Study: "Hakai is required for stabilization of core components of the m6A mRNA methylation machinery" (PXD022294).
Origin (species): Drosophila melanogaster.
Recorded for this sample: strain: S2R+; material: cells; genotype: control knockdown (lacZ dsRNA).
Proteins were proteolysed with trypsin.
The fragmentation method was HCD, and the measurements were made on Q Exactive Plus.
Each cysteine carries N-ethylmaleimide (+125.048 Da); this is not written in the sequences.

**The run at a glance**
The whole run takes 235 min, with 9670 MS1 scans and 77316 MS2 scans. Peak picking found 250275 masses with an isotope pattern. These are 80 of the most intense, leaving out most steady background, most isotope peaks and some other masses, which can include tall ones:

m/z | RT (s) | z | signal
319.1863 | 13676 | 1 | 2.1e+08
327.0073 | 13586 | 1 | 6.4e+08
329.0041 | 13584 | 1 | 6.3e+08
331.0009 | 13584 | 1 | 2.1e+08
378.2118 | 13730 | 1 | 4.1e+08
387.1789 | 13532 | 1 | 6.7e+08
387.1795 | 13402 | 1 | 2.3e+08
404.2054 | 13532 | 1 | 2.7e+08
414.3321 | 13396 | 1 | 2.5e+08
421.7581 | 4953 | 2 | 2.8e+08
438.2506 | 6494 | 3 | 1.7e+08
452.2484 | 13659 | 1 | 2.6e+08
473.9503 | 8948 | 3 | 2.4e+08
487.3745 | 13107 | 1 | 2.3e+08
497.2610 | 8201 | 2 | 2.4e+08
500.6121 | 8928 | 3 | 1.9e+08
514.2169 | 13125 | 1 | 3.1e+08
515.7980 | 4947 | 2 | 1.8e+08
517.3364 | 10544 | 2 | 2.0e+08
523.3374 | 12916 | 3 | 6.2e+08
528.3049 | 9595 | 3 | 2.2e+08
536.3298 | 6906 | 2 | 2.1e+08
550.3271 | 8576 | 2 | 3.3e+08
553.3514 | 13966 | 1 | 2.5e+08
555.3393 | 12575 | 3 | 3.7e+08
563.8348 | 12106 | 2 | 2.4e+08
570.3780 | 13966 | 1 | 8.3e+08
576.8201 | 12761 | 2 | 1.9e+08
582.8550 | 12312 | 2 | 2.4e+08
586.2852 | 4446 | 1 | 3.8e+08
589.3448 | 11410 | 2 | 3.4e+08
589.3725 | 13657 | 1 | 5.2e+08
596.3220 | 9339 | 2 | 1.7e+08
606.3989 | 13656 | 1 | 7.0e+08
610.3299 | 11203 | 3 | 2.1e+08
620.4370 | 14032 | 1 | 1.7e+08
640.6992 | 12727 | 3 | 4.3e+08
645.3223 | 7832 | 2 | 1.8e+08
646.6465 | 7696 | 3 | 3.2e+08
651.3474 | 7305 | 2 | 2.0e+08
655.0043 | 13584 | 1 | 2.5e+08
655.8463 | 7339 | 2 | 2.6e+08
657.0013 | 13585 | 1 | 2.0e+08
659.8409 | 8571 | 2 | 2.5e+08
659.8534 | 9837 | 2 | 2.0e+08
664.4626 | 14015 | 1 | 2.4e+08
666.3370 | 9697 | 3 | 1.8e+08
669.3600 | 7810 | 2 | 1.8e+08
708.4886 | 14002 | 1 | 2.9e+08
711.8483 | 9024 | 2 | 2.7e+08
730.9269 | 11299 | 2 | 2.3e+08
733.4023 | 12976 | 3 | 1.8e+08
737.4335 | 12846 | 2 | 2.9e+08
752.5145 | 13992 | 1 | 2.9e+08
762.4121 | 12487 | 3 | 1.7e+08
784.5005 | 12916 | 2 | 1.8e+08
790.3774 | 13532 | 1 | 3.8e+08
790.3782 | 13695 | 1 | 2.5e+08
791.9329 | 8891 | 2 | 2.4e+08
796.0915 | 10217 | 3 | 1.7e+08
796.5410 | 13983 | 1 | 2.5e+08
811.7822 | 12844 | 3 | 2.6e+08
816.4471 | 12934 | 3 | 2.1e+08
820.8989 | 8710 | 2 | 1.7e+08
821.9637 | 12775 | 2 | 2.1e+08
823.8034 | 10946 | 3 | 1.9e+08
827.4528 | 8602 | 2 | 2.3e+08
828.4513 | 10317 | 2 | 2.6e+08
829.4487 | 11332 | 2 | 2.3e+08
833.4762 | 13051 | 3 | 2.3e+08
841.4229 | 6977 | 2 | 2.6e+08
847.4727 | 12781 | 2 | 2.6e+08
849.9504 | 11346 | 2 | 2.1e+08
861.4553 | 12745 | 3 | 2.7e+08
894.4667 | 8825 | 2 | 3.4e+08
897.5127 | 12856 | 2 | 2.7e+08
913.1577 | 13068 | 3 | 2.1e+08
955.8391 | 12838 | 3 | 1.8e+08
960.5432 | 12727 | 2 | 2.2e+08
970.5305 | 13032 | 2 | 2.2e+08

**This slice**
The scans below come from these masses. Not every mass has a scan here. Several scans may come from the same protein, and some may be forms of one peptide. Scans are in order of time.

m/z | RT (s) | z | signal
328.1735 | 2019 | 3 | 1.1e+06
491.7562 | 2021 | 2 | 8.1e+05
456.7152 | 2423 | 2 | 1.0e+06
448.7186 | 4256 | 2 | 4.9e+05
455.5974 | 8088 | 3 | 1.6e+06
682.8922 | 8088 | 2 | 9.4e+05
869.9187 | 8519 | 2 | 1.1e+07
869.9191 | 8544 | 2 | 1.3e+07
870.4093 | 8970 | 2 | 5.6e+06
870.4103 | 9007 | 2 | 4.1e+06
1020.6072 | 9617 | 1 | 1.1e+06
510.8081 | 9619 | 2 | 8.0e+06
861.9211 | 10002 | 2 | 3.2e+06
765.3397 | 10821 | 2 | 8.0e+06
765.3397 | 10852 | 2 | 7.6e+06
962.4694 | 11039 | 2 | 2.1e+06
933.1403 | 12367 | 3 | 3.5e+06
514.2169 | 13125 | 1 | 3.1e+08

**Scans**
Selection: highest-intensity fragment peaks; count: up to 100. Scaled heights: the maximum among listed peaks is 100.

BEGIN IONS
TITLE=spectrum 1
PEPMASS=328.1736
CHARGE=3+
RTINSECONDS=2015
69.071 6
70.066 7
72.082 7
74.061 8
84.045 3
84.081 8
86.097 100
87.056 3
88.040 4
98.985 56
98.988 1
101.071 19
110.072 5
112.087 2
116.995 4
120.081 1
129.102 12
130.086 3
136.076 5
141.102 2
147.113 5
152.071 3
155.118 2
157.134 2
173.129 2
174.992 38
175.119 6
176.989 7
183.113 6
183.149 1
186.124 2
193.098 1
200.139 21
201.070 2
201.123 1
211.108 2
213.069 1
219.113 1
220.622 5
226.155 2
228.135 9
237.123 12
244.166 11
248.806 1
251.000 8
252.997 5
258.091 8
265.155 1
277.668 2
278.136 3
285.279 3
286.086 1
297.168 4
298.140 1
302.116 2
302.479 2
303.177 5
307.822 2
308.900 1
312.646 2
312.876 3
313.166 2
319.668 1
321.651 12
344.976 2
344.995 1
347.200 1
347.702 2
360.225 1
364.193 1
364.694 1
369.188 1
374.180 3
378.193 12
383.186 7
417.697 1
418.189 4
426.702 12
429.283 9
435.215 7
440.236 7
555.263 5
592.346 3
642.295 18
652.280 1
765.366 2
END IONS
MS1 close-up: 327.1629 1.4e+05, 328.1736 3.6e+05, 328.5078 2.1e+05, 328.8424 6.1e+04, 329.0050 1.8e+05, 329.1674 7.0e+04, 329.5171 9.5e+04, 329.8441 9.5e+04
Peak assignments:
mz,ion
86.10,imm. L/I
200.14,a_2
101.07,imm. Q
642.30,y_5
426.70,y_7-NH3(2+)
378.19,y_6(2+)
321.65,y_5(2+)
228.14,b_2
440.24,y_3
435.22,y_7(2+)
183.11,int. LS-H2O
175.12,y_1
303.18,y_2
555.26,y_4
110.07,imm. H
220.62,y_3(2+)
88.04,imm. D
278.14,y_4(2+)
87.06,imm. N
84.05,imm. Q-NH3
211.11,b_2-NH3
173.13,int. LS-CO
112.09,imm. R-NH3
312.65,y_5-H2O(2+)
369.19,y_6-H2O(2+)
201.12,int. LS
Best candidate: INLSDHQR (confident)
Source protein: Protein unc-13 homolog 4B (stac, Q9VBY8)

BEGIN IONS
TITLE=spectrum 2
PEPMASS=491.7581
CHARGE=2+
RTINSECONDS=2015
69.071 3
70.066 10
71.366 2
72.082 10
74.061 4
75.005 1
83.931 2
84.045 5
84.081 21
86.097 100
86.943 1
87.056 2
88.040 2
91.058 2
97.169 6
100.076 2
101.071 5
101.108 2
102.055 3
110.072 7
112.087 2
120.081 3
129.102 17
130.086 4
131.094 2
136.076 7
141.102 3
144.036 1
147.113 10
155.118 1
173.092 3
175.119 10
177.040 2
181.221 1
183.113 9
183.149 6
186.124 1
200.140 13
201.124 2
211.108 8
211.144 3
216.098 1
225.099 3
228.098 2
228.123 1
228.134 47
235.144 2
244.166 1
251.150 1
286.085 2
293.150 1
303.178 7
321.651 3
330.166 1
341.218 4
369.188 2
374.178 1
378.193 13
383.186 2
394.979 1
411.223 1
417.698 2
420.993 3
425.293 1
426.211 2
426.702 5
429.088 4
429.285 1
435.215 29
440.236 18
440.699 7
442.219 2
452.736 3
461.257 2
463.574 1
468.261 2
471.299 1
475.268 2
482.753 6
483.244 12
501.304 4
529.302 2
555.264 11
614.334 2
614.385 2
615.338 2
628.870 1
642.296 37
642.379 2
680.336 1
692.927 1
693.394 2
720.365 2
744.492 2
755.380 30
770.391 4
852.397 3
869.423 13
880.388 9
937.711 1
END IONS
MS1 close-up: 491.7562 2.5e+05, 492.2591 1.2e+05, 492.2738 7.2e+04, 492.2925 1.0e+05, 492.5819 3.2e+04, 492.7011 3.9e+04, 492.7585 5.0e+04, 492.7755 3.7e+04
The same neutral mass as scan 1, in a different charge state and at about the same time. The peaks in common include that scan's y_1, y_2, y_3, y_4, y_5, y_5(2+), y_6(2+) and y_7(2+).
Peak assignments:
mz,ion
86.10,imm. L/I
228.13,b_2
642.30,y_5
755.38,y_6
435.22,y_7(2+)
440.24,y_3
200.14,a_2
378.19,y_6(2+)
869.42,y_7
483.24,parent-NH3(2+)
555.26,y_4
175.12,y_1
183.11,int. LS-H2O
211.11,b_2-NH3
110.07,imm. H
303.18,y_2
482.75,parent-H2O(2+)
426.70,y_7-NH3(2+)
101.07,imm. Q
84.05,imm. Q-NH3
341.22,b_3
852.40,y_7-NH3
321.65,y_5(2+)
112.09,imm. R-NH3
201.12,int. LS
426.21,y_7-H2O(2+)
369.19,y_6-H2O(2+)
87.06,imm. N
88.04,imm. D
680.34,b_6
411.22,b_4-NH3
Best candidate: INLSDHQR (confident)
Source protein: Protein unc-13 homolog 4B (stac, Q9VBY8)

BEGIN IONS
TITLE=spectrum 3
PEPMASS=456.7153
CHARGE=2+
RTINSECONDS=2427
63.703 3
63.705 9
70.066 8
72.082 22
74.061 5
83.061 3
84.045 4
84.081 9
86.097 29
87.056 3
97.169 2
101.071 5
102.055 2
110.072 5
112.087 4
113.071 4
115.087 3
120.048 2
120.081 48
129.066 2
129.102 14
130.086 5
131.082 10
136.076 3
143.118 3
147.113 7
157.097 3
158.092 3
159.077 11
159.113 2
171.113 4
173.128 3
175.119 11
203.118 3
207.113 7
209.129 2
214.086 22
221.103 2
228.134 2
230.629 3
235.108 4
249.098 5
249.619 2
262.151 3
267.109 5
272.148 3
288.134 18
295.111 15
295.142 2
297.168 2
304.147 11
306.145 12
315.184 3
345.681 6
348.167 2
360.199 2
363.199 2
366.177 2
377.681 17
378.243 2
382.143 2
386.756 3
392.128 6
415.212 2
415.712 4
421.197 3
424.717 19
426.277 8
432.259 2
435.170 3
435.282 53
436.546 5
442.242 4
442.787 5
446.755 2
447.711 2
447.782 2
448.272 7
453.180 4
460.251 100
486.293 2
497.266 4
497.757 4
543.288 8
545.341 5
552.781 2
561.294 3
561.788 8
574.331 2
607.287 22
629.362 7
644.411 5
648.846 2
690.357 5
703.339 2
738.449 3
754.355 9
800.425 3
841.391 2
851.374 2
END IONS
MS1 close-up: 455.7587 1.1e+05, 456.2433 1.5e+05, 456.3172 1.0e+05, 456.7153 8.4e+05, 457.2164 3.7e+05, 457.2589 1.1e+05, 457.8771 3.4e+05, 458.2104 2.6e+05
Peak assignments:
mz,ion
460.25,y_4
120.08,imm. F
607.29,y_5
424.72,parent-CH4SO(2+)
288.13,b_3-H2O
377.68,y_6(2+)
295.11,int. FM(+15.99)
306.15,b_3
159.08,b_2
304.15,y_5(2+)
175.12,y_1
131.08,a_2
754.36,y_6
543.29,y_5-CH4SO
70.07,imm. P
207.11,int. SF-CO
345.68,y_6-CH4SO(2+)
690.36,y_6-CH4SO
74.06,imm. T
453.18,b_4
235.11,int. SF
112.09,imm. R-NH3
442.24,y_4-H2O
272.15,y_5-CH4SO(2+)
421.20,y_7(2+)
158.09,y_1-NH3
435.17,b_4-H2O
262.15,y_2
230.63,y_4(2+)
382.14,int. SFM(+15.99)
295.14,y_5-H2O(2+)
447.71,parent-H2O(2+)
841.39,y_7
363.20,y_3
Best candidate: ASFM(+15.99)PTSR (confident)
Source protein: Protein unc-13 homolog 4B (stac, Q9VBY8)

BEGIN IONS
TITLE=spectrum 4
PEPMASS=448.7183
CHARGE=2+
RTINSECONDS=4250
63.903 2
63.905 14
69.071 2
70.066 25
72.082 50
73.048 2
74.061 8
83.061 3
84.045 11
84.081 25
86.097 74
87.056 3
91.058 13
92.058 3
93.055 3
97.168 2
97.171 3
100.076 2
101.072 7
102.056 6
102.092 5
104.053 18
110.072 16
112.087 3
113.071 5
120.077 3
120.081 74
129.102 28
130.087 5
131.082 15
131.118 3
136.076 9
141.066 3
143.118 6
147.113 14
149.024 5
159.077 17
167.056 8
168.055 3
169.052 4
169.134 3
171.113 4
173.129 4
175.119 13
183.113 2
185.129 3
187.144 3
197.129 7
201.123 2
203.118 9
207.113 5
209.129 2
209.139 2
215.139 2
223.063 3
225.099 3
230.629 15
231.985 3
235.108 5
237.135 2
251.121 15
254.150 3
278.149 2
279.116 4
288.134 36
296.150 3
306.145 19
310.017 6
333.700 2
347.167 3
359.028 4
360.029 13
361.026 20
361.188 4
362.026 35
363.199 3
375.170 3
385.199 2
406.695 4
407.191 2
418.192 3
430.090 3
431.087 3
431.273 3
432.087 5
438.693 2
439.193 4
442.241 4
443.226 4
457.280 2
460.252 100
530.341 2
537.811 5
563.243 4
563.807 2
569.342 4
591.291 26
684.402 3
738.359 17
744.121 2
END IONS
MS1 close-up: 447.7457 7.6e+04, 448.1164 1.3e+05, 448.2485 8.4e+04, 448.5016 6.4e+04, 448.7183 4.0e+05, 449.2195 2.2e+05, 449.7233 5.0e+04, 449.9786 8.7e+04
Relative to scan 3, the neutral mass is about 15.99 Da lighter. The peaks in common include that scan's b_2, b_3, y_1, y_3, y_4 and y_4(2+). Moved by the same mass, divided by the ion's charge: scan 3's y_5 to 591.29, y_5(2+) to 296.15, y_6 to 738.36.
Peak assignments:
mz,ion
460.25,y_4
120.08,imm. F
288.13,b_3-H2O
591.29,y_5
70.07,imm. P
306.15,b_3
104.05,imm. M
738.36,y_6
159.08,b_2
131.08,a_2
230.63,y_4(2+)
251.12,int. FM-CO
175.12,y_1
74.06,imm. T
235.11,int. SF
207.11,int. SF-CO
279.12,int. FM
442.24,y_4-H2O
443.23,y_4-NH3
363.20,y_3
296.15,y_5(2+)
112.09,imm. R-NH3
141.07,b_2-H2O
278.15,a_3
Best candidate: ASFMPTSR (fairly confident)
Source protein: Protein unc-13 homolog 4B (stac, Q9VBY8)

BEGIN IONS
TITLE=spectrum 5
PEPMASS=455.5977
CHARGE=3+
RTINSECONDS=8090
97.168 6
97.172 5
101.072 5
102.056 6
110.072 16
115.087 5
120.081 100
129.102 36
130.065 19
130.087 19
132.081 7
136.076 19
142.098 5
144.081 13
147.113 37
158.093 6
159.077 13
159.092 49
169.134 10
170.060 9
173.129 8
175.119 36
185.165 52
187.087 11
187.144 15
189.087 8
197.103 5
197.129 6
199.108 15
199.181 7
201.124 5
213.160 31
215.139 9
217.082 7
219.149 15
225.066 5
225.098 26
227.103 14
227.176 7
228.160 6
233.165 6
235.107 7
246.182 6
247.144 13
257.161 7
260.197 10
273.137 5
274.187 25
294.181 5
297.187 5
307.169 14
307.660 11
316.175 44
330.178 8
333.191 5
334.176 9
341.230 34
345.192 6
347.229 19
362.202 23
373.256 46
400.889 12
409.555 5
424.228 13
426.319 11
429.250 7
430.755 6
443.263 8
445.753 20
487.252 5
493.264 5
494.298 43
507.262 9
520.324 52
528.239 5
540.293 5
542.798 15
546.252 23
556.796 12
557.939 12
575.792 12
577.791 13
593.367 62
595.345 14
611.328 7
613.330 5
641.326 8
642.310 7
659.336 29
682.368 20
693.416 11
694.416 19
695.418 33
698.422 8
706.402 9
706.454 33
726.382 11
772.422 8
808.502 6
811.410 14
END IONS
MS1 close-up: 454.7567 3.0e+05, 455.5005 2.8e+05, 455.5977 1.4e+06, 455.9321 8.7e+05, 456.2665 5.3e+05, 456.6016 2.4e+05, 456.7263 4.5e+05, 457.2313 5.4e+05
Peak assignments:
mz,ion
120.08,imm. F
593.37,y_5
494.30,y_4
147.11,y_1
129.10,y_1-H2O
706.45,y_6
659.34,b_6
546.25,b_5
347.23,y_3
130.09,y_1-NH3
260.20,y_2
334.18,int. VFS
772.42,b_7
330.18,int. KNS
641.33,b_6-H2O
443.26,int. KNSL
189.09,a_2
217.08,b_2
642.31,b_6-NH3
102.06,imm. E
528.24,b_5-H2O
297.19,y_5(2+)
Best candidate: SEKNSLIVFSIK (confident)
Source protein: Protein unc-13 homolog 4B (stac, Q9VBY8)

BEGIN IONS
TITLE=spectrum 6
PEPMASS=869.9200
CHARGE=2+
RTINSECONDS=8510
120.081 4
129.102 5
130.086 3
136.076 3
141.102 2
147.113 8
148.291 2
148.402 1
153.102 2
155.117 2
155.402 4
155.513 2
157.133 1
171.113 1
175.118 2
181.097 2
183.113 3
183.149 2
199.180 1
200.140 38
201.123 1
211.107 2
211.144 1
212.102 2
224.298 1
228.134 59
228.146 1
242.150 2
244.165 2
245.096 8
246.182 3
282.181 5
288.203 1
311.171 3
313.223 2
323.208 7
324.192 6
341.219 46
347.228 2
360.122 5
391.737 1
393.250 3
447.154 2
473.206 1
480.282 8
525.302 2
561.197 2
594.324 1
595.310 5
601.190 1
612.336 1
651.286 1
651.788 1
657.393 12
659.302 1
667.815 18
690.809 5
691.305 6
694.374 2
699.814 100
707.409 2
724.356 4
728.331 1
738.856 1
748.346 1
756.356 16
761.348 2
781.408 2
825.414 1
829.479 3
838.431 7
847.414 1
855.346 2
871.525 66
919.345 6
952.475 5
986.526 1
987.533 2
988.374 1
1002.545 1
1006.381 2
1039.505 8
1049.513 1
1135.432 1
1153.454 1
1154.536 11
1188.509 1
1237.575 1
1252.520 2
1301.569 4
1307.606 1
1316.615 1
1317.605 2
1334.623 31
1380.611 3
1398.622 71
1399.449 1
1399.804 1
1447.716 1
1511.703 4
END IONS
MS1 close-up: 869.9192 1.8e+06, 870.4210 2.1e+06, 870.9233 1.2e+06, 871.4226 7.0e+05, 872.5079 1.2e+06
Peak assignments:
mz,ion
699.81,y_13(2+)
1398.62,y_13
228.13,b_2
341.22,b_3
200.14,a_2
1334.62,y_13-CH4SO
667.82,y_13-CH4SO(2+)
756.36,y_14(2+)
1154.54,y_11
1039.51,y_10
480.28,y_4
245.10,int. PM(+15.99)
147.11,y_1
838.43,y_8
323.21,b_3-H2O
691.31,y_13-NH3(2+)
324.19,b_3-NH3
360.12,int. PM(+15.99)D
129.10,y_1-H2O
690.81,y_13-H2O(2+)
952.48,y_9
595.31,y_5
724.36,y_14-CH4SO(2+)
120.08,imm. F
1511.70,y_14
1301.57,y_12
246.18,y_2
130.09,y_1-NH3
1380.61,y_13-H2O
393.25,y_3
781.41,y_7
561.20,int. PM(+15.99)DSN
211.11,b_2-NH3
183.15,int. LP-CO
694.37,y_6
447.15,int. PM(+15.99)DS
313.22,a_3
1237.58,y_12-CH4SO
473.21,int. LPM(+15.99)D
211.14,int. LP
1447.72,y_14-CH4SO
651.79,y_12(2+) 13C
651.29,y_12(2+)
Best candidate: NLLPM(+15.99)DSNGSVDSFVK (confident)
Source protein: Protein unc-13 homolog 4B (stac, Q9VBY8)

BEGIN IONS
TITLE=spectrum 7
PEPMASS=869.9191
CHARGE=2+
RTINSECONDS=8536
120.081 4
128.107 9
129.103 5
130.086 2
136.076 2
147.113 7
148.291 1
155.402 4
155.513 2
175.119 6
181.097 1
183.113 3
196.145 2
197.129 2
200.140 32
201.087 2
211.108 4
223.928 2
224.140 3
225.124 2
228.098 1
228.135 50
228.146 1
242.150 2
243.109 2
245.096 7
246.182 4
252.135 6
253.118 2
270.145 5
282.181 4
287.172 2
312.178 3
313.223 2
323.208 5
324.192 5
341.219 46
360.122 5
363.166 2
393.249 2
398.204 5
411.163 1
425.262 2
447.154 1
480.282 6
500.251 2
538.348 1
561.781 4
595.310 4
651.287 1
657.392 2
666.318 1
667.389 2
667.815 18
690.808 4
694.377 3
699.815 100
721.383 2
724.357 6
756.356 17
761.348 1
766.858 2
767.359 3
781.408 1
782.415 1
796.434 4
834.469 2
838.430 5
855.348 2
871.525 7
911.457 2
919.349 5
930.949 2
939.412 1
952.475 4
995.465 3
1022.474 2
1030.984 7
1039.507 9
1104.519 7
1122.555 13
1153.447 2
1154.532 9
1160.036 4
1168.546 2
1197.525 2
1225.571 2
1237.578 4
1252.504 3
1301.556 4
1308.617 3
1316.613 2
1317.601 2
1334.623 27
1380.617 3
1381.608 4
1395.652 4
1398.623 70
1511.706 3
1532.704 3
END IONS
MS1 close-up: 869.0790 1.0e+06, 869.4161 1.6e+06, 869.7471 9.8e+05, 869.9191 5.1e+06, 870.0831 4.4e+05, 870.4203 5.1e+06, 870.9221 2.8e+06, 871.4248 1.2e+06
Same precursor as scan 6 and at about the same time. Shared peaks include that scan's y_9, y_10, y_11, y_12(2+), y_13, y_13(2+), y_14 and y_14(2+).
Peak assignments:
mz,ion
699.82,y_13(2+)
1398.62,y_13
228.14,b_2
341.22,b_3
200.14,a_2
1334.62,y_13-CH4SO
667.82,y_13-CH4SO(2+)
756.36,y_14(2+)
1154.53,y_11
1039.51,y_10
245.10,int. PM(+15.99)
147.11,y_1
480.28,y_4
724.36,y_14-CH4SO(2+)
838.43,y_8
324.19,b_3-NH3
323.21,b_3-H2O
129.10,y_1-H2O
360.12,int. PM(+15.99)D
595.31,y_5
690.81,y_13-H2O(2+)
120.08,imm. F
246.18,y_2
1237.58,y_12-CH4SO
211.11,b_2-NH3
952.48,y_9
1380.62,y_13-H2O
1511.71,y_14
694.38,y_6
313.22,a_3
1022.47,y_10-NH3
130.09,y_1-NH3
393.25,y_3
651.29,y_12(2+)
447.15,int. PM(+15.99)DS
781.41,y_7
Best candidate: NLLPM(+15.99)DSNGSVDSFVK (confident)
Source protein: Protein unc-13 homolog 4B (stac, Q9VBY8)

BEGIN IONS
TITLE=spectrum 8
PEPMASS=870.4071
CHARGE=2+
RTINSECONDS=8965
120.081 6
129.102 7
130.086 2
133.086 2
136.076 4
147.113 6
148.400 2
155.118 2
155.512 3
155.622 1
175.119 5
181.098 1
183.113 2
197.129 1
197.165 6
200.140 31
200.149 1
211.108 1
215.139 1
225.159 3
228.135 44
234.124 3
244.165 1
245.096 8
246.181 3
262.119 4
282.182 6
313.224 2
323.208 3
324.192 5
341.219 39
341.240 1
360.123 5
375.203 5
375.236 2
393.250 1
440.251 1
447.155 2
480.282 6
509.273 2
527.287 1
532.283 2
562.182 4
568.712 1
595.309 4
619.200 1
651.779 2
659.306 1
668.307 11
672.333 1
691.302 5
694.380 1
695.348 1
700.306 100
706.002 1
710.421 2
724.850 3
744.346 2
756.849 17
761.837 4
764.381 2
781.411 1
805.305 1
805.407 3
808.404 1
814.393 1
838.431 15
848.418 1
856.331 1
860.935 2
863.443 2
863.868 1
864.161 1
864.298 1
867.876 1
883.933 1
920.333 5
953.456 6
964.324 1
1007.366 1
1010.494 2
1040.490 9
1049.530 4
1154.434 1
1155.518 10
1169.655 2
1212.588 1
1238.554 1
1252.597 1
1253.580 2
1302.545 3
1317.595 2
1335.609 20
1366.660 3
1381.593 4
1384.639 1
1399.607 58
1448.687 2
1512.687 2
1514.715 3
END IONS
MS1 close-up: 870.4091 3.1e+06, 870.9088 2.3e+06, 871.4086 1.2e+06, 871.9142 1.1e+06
Compared with scan 6, this peptide measures about 0.97 Da heavier. Recurring here: that scan's y_1, y_2, y_3, y_4, y_5, y_6, y_7 and y_8. Moved by the same mass, divided by the ion's charge: scan 6's y_9 to 953.46, y_10 to 1040.49, y_11 to 1155.52, y_12 to 1302.55, y_12(2+) to 651.78.
Peak assignments:
mz,ion
700.31,y_13(2+)
1399.61,y_13
228.14,b_2
341.22,b_3
200.14,a_2
1335.61,y_13-CH4SO
756.85,y_14(2+)
838.43,y_8
668.31,y_13-CH4SO(2+)
1155.52,y_11
1040.49,y_10
245.10,int. PM(+15.99)
129.10,y_1-H2O
953.46,y_9
147.11,y_1
480.28,y_4
120.08,imm. F
360.12,int. PM(+15.99)D
691.30,y_13-H2O(2+)
324.19,b_3-NH3
1381.59,y_13-H2O
595.31,y_5
562.18,int. PM(+15.99)DSN(+0.98)
323.21,b_3-H2O
1302.55,y_12
246.18,y_2
724.85,y_14-CH4SO(2+)
764.38,y_7-NH3
1512.69,y_14
447.16,int. PM(+15.99)DS
130.09,y_1-NH3
651.78,y_12(2+)
313.22,a_3
1448.69,y_14-CH4SO
781.41,y_7
694.38,y_6
619.20,int. PM(+15.99)DSN(+0.98)G
211.11,b_2-NH3
1238.55,y_12-CH4SO
393.25,y_3
Best candidate: NLLPM(+15.99)DSN(+0.98)GSVDSFVK (confident)
Source protein: Protein unc-13 homolog 4B (stac, Q9VBY8)

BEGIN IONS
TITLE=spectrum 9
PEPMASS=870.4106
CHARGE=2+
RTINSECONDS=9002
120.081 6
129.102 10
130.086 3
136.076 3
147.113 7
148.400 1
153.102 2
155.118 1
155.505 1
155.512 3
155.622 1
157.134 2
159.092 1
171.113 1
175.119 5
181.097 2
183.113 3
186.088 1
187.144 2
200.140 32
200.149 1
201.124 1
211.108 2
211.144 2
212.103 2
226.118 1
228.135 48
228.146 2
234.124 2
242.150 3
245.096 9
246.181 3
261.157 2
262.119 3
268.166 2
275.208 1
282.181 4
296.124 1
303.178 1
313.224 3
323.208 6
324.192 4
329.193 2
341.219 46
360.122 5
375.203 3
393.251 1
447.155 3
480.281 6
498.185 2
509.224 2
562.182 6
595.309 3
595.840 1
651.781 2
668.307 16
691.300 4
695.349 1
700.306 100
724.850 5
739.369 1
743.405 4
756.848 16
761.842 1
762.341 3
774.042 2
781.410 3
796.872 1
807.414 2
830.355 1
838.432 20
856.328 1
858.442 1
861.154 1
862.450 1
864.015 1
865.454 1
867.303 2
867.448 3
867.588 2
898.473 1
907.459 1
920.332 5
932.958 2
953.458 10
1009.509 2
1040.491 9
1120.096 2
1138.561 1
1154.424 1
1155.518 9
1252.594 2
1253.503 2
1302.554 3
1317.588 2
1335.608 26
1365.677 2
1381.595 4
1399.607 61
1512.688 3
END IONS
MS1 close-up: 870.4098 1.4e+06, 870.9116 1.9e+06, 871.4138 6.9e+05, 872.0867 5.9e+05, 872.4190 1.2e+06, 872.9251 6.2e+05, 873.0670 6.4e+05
Same precursor as scan 8. The peaks in common include that scan's y_10, y_11, y_12, y_12(2+), y_13, y_13(2+), y_14 and y_14(2+).
Peak assignments:
mz,ion
700.31,y_13(2+)
1399.61,y_13
228.14,b_2
341.22,b_3
200.14,a_2
1335.61,y_13-CH4SO
838.43,y_8
668.31,y_13-CH4SO(2+)
756.85,y_14(2+)
129.10,y_1-H2O
953.46,y_9
1155.52,y_11
1040.49,y_10
245.10,int. PM(+15.99)
147.11,y_1
120.08,imm. F
480.28,y_4
562.18,int. PM(+15.99)DSN(+0.98)
323.21,b_3-H2O
360.12,int. PM(+15.99)D
724.85,y_14-CH4SO(2+)
691.30,y_13-H2O(2+)
324.19,b_3-NH3
1381.60,y_13-H2O
1302.55,y_12
246.18,y_2
1512.69,y_14
313.22,a_3
130.09,y_1-NH3
447.16,int. PM(+15.99)DS
595.31,y_5
781.41,y_7
211.11,b_2-NH3
651.78,y_12(2+)
211.14,int. LP
393.25,y_3
Best candidate: NLLPM(+15.99)DSN(+0.98)GSVDSFVK (confident)
Source protein: Protein unc-13 homolog 4B (stac, Q9VBY8)

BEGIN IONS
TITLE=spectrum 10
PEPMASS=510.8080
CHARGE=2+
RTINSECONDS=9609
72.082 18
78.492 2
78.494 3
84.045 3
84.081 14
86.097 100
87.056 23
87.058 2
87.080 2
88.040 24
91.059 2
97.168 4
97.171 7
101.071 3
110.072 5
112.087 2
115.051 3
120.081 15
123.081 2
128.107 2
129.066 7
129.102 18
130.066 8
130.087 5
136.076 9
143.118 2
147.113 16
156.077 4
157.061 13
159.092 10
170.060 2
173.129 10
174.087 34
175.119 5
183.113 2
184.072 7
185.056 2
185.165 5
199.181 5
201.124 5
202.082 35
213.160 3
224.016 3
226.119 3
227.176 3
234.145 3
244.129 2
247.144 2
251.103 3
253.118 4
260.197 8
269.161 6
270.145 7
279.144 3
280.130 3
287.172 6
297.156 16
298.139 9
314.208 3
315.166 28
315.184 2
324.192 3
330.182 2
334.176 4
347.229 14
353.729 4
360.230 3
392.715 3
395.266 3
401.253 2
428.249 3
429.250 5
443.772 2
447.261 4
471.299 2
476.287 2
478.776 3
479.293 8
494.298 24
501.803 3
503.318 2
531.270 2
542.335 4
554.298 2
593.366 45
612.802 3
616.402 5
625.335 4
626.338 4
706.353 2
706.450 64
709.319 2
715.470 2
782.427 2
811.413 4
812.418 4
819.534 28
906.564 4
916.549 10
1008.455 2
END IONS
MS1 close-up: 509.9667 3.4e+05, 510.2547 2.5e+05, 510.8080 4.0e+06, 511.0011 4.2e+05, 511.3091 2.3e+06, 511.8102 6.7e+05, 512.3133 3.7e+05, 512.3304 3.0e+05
Against scan 5, the neutral mass is about 344.17 Da lighter. Shared peaks include that scan's y_1, y_2, y_3, y_4, y_5 and y_6. Shifted by that mass: scan 5's b_5 to 202.08 (b_2 here), b_6 to 315.17 (b_3 here), b_7 to 428.25 (b_4 here).
Peak assignments:
mz,ion
86.10,imm. L/I
706.45,y_6
593.37,y_5
202.08,b_2
174.09,a_2
315.17,b_3
819.53,y_7
494.30,y_4
87.06,a_1
129.10,y_1-H2O
72.08,imm. V
297.16,b_3-H2O
147.11,y_1
120.08,imm. F
84.08,imm. K-NH3
347.23,y_3
173.13,int. SL-CO
298.14,b_3-NH3
260.20,y_2
184.07,b_2-H2O
287.17,a_3
130.09,y_1-NH3
201.12,int. SL
199.18,int. LI-CO
185.17,int. IV-CO
906.56,y_8
334.18,int. VFS
447.26,int. IVFS
353.73,y_6(2+)
227.18,int. LI
428.25,b_4
213.16,int. IV
314.21,int. SLI
360.23,int. IVF
501.80,parent-H2O(2+)
183.11,int. SL-H2O
185.06,b_2-NH3
247.14,int. VF
476.29,y_4-H2O
Best candidate: NSLIVFSIK (confident)
Source protein: Protein unc-13 homolog 4B (stac, Q9VBY8)

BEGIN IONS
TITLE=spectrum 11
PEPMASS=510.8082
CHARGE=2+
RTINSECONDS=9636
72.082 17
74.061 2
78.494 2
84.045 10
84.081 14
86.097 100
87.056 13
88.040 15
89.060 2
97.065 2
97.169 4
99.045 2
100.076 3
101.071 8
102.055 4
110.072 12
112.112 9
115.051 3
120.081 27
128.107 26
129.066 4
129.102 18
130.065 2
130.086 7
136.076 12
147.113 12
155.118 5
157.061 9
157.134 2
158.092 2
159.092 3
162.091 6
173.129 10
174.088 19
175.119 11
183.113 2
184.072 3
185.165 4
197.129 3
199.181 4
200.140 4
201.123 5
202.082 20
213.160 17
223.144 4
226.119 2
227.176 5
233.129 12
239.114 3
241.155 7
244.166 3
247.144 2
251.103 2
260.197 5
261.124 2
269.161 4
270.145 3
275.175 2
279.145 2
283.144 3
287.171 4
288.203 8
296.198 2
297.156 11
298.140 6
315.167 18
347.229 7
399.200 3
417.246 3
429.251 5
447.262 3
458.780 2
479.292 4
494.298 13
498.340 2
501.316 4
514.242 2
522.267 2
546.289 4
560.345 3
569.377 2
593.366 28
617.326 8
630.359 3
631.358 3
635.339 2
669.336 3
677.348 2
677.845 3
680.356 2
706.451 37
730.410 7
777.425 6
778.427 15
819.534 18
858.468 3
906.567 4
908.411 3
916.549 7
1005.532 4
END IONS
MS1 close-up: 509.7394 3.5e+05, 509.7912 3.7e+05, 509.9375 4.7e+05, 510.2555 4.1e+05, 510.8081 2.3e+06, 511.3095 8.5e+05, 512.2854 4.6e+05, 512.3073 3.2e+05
Same precursor as scan 10 and at about the same time. The peaks in common include that scan's y_1, y_2, y_3, y_4, y_5, y_6, y_7 and y_8.
Peak assignments:
mz,ion
86.10,imm. L/I
706.45,y_6
593.37,y_5
120.08,imm. F
202.08,b_2
174.09,a_2
129.10,y_1-H2O
819.53,y_7
315.17,b_3
213.16,int. IV
72.08,imm. V
84.08,imm. K-NH3
87.06,a_1
494.30,y_4
147.11,y_1
297.16,b_3-H2O
173.13,int. SL-CO
347.23,y_3
130.09,y_1-NH3
298.14,b_3-NH3
201.12,int. SL
260.20,y_2
227.18,int. LI
199.18,int. LI-CO
185.17,int. IV-CO
906.57,y_8
287.17,a_3
184.07,b_2-H2O
447.26,int. IVFS
183.11,int. SL-H2O
247.14,int. VF
Best candidate: NSLIVFSIK (confident)
Source protein: Protein unc-13 homolog 4B (stac, Q9VBY8)

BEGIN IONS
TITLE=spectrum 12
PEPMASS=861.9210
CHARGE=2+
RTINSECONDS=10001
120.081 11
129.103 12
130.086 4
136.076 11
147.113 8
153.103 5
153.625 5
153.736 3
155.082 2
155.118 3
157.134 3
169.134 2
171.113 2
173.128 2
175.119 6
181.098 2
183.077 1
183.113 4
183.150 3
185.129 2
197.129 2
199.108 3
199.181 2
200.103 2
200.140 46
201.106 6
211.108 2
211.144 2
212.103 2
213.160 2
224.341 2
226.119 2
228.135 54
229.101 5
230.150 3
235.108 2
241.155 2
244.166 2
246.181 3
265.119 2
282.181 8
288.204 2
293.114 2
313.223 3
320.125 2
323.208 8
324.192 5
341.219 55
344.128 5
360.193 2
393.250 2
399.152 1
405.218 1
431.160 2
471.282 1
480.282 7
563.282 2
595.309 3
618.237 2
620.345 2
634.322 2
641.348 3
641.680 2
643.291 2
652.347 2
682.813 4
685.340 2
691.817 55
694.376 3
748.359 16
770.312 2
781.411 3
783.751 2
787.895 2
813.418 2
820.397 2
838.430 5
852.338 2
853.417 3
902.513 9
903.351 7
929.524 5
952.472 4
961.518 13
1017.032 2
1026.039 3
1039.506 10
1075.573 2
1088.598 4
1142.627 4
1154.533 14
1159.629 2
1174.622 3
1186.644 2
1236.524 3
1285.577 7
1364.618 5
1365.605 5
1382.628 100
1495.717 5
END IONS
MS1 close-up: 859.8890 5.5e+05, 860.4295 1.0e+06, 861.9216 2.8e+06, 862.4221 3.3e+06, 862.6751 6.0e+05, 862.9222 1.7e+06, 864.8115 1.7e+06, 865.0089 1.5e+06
Relative to scan 7, this peptide measures about 16.00 Da lighter. Shared peaks include that scan's y_4, y_5, y_6, y_7, y_8, y_9, y_10 and y_11. Shifted by that mass, divided by the ion's charge: that scan's y_12(2+) to 643.29, y_13 to 1382.63, y_13(2+) to 691.82, y_14 to 1495.72, y_14(2+) to 748.36.
Peak assignments:
mz,ion
1382.63,y_13
341.22,b_3
691.82,y_13(2+)
228.14,b_2
200.14,a_2
748.36,y_14(2+)
1154.53,y_11
129.10,y_1-H2O
120.08,imm. F
1039.51,y_10
147.11,y_1
323.21,b_3-H2O
480.28,y_4
1285.58,y_12
201.11,int. PM-CO
1364.62,y_13-H2O
324.19,b_3-NH3
344.13,int. PMD
838.43,y_8
1365.61,y_13-NH3
1495.72,y_14
229.10,int. PM
130.09,y_1-NH3
952.47,y_9
682.81,y_13-H2O(2+)
781.41,y_7
246.18,y_2
595.31,y_5
183.15,int. LP-CO
313.22,a_3
694.38,y_6
853.42,parent-NH3(2+)
211.11,b_2-NH3
431.16,int. PMDS
211.14,int. LP
235.11,int. SF
393.25,y_3
643.29,y_12(2+)
Best candidate: NLLPMDSNGSVDSFVK (confident)
Source protein: Protein unc-13 homolog 4B (stac, Q9VBY8)

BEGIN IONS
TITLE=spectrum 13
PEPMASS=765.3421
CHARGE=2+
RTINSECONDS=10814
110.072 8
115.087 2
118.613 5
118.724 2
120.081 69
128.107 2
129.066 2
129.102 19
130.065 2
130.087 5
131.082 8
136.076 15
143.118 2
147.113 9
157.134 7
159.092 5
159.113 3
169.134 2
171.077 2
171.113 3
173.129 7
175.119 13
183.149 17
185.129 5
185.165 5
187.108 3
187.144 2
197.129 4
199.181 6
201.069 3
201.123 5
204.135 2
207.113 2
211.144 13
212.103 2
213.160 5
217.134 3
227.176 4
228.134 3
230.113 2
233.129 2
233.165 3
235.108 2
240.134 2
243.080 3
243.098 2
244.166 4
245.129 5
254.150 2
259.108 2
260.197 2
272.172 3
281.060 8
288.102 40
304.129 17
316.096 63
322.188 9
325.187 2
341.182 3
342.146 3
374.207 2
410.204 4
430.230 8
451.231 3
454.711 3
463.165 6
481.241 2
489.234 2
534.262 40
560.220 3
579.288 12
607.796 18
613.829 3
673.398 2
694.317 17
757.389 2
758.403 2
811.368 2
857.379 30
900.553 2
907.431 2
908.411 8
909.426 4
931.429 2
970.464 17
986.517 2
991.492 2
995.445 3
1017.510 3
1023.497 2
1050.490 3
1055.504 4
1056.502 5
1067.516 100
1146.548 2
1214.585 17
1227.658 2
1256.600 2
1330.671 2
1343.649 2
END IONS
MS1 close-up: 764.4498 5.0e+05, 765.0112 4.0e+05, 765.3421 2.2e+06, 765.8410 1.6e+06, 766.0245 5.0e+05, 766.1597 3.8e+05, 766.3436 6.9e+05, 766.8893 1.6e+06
Peak assignments:
mz,ion
1067.52,y_8
120.08,imm. F
316.10,b_2
534.26,y_8(2+)
288.10,a_2
857.38,y_6
607.80,y_9(2+)
183.15,int. PL-CO
970.46,y_7
1214.59,y_9
694.32,y_5
136.08,imm. Y
175.12,y_1
211.14,int. PL
579.29,y_4
322.19,y_2
463.17,b_3
245.13,int. FP
217.13,int. FP-CO
451.23,y_3
1050.49,y_8-NH3
560.22,b_4
374.21,int. PLY
489.23,int. PLYD
Best candidate: SCFPLYDQEFR (confident)
Source protein: Protein unc-13 homolog 4B (stac, Q9VBY8)

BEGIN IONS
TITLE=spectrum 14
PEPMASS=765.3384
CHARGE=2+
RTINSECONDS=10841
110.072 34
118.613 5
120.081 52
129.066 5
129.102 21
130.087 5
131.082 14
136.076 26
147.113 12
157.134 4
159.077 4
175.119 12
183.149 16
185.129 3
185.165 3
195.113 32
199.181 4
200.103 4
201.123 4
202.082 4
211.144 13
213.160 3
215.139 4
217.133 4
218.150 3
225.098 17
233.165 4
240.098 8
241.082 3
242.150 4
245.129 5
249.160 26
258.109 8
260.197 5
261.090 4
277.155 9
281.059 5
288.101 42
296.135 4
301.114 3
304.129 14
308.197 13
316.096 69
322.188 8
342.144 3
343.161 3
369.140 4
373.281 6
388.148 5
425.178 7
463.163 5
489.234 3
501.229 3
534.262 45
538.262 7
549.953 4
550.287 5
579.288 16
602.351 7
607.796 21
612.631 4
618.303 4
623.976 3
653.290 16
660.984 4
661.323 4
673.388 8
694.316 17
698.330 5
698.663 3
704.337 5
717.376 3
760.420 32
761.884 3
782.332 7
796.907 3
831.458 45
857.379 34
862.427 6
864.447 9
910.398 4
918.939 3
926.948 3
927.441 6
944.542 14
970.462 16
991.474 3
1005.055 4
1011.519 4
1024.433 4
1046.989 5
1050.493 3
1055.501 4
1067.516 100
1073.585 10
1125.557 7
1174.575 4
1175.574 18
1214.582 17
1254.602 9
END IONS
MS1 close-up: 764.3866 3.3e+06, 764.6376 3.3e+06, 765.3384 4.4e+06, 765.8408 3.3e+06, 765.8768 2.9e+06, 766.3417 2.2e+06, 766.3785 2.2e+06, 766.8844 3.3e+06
The same precursor as scan 13 and at about the same time. Shared peaks include scan 13's y_4, y_5, y_6, y_7, y_8, y_8(2+), y_9 and y_9(2+).
Peak assignments:
mz,ion
1067.52,y_8
316.10,b_2
120.08,imm. F
534.26,y_8(2+)
288.10,a_2
857.38,y_6
136.08,imm. Y
607.80,y_9(2+)
1214.58,y_9
694.32,y_5
579.29,y_4
183.15,int. PL-CO
970.46,y_7
211.14,int. PL
175.12,y_1
240.10,int. QE-H2O
258.11,int. QE
322.19,y_2
463.16,b_3
245.13,int. FP
217.13,int. FP-CO
489.23,int. PLYD
1050.49,y_8-NH3
Best candidate: SCFPLYDQEFR (confident)
Source protein: Protein unc-13 homolog 4B (stac, Q9VBY8)
Probable co-eluting peptide: YLENFFEEQLAK/2 at m/z 765.88, with y_1 147.11, y_2 218.15, b_2 277.16, y_6 717.38, y_7 864.45, y_8 1011.52, y_9 1125.56, y_10 1254.60

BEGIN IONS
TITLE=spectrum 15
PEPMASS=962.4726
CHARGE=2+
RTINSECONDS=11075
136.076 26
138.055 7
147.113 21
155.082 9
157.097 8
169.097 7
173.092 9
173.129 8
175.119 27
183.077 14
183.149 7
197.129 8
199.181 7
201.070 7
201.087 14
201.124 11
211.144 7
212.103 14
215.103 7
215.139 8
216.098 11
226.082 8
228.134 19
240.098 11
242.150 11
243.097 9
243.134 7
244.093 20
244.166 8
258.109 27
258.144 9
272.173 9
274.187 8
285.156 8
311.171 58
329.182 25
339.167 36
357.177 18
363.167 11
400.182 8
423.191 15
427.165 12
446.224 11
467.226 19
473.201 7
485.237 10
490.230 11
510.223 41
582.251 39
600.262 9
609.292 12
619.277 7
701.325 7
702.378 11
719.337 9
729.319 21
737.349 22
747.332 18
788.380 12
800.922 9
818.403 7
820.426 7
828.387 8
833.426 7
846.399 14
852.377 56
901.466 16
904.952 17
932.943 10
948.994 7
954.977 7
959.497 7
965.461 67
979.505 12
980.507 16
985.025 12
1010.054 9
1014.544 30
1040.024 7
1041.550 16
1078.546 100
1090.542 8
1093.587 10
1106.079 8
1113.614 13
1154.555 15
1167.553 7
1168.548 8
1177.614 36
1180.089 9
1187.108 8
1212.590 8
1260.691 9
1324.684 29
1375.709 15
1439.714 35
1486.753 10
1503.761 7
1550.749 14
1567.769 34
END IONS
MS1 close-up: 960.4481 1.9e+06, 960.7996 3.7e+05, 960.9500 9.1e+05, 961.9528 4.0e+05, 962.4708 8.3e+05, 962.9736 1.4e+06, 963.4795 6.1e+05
Peak assignments:
mz,ion
1078.55,y_9
965.46,y_8
852.38,y_7
510.22,y_4
582.25,b_6-H2O
339.17,b_4-H2O
1177.61,y_10
1439.71,y_12
1567.77,y_13
1014.54,y_9-CH4SO
1324.68,y_11
258.11,b_3
329.18,a_4
737.35,y_6
147.11,y_1
729.32,b_7-H2O
244.09,int. QD
228.13,int. VQ
467.23,b_5-H2O
357.18,b_4
747.33,b_7
901.47,y_8-CH4SO
1375.71,y_12-CH4SO
423.19,y_3
1550.75,y_13-NH3
183.08,b_2-H2O
846.40,b_8
201.09,b_2
1113.61,y_10-CH4SO
788.38,y_7-CH4SO
609.29,y_5
490.23,int. VQDF
216.10,int. QD-CO
446.22,y_4-CH4SO
240.10,b_3-H2O
485.24,b_5
1260.69,y_11-CH4SO
258.14,y_2-H2O
719.34,y_6-H2O
173.09,a_2
600.26,b_6
828.39,b_8-H2O
157.10,int. GV
400.18,int. GVQD
285.16,int. GVQ
1503.76,y_13-CH4SO
818.40,a_8
Best candidate: EAGVQDFVLLDQVSM(+15.99)EK (confident)
Source protein: Unconventional myosin ID (Myo31DF, Q23978)

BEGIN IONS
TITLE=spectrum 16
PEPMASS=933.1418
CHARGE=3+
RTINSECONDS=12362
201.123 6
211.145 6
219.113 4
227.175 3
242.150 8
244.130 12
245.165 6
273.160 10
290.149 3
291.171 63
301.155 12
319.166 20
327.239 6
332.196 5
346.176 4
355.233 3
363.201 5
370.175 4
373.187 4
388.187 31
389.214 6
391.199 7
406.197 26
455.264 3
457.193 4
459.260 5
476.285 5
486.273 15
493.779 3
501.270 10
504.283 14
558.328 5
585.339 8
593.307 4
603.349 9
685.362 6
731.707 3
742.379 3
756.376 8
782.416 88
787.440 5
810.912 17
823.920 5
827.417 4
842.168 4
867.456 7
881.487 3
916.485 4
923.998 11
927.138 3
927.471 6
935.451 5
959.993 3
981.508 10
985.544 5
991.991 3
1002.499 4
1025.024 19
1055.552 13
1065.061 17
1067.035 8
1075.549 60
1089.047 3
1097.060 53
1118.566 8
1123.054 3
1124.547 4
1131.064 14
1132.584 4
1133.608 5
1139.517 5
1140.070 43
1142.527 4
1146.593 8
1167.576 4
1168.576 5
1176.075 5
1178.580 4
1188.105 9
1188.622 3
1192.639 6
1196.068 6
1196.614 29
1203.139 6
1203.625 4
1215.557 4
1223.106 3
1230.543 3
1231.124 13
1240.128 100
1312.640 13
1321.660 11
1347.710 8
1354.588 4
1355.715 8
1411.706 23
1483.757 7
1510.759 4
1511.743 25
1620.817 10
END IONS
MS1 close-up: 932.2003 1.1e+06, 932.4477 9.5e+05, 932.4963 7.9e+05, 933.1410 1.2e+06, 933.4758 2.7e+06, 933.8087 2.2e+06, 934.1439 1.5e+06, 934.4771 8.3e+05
Peak assignments:
mz,ion
1240.13,y_20(2+)
291.17,a_2
1075.55,y_17(2+)
1140.07,y_18(2+)
388.19,b_3-H2O
1196.61,y_19(2+)
406.20,b_3
319.17,b_2
1025.02,y_16(2+)
810.91,y_12(2+)
1131.06,y_18-H2O(2+)
1231.12,y_20-H2O(2+)
301.16,b_2-H2O
924.00,y_14(2+)
1321.66,y_21(2+)
981.51,y_15(2+)
501.27,b_4-H2O
1620.82,y_12
1188.11,y_19-NH3(2+)
1067.04,y_17-NH3(2+)
867.46,y_13(2+)
1483.76,y_11
927.47,parent-NH3(3+)
201.12,int. SL
389.21,y_3
1192.64,y_9
787.44,y_6
916.49,y_7
742.38,y_11(2+)
227.18,int. LI
927.14,parent-H2O(3+)
Best candidate: (+42.01)-LYSLETSDLIHQYYLERLENQK (leaning)
Source protein: Protein unc-13 homolog 4B (stac, Q9VBY8), if the peptide is right

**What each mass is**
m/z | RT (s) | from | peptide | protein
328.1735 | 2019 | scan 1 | INLSDHQR | stac
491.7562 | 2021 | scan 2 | INLSDHQR | stac
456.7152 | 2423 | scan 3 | ASFM(+15.99)PTSR | stac
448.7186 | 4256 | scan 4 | ASFMPTSR | stac
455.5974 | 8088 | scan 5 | SEKNSLIVFSIK | stac
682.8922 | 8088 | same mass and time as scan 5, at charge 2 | SEKNSLIVFSIK | stac
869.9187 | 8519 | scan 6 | NLLPM(+15.99)DSNGSVDSFVK | stac
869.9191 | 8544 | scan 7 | NLLPM(+15.99)DSNGSVDSFVK | stac
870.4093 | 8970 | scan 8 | NLLPM(+15.99)DSN(+0.98)GSVDSFVK | stac
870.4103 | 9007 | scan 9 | NLLPM(+15.99)DSN(+0.98)GSVDSFVK | stac
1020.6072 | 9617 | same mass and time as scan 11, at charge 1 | NSLIVFSIK | stac
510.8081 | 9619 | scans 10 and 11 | NSLIVFSIK | stac
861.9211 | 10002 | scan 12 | NLLPMDSNGSVDSFVK | stac
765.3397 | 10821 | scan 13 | SCFPLYDQEFR | stac
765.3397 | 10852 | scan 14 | SCFPLYDQEFR | stac
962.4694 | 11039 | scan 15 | EAGVQDFVLLDQVSM(+15.99)EK | Myo31DF
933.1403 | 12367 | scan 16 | (+42.01)-LYSLETSDLIHQYYLERLENQK (uncertain) | stac, if the peptide is right
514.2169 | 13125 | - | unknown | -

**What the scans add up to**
- Scans 1, 2, 3, 4, 5, 6, 7, 8, 9, 10, 11, 12, 13 and 14: 6 peptides of Protein unc-13 homolog 4B (stac, Q9VBY8). These scans cover residues 1014-1037 and 1052-1082 of its 1153 residues. Scan 16 may belong here too.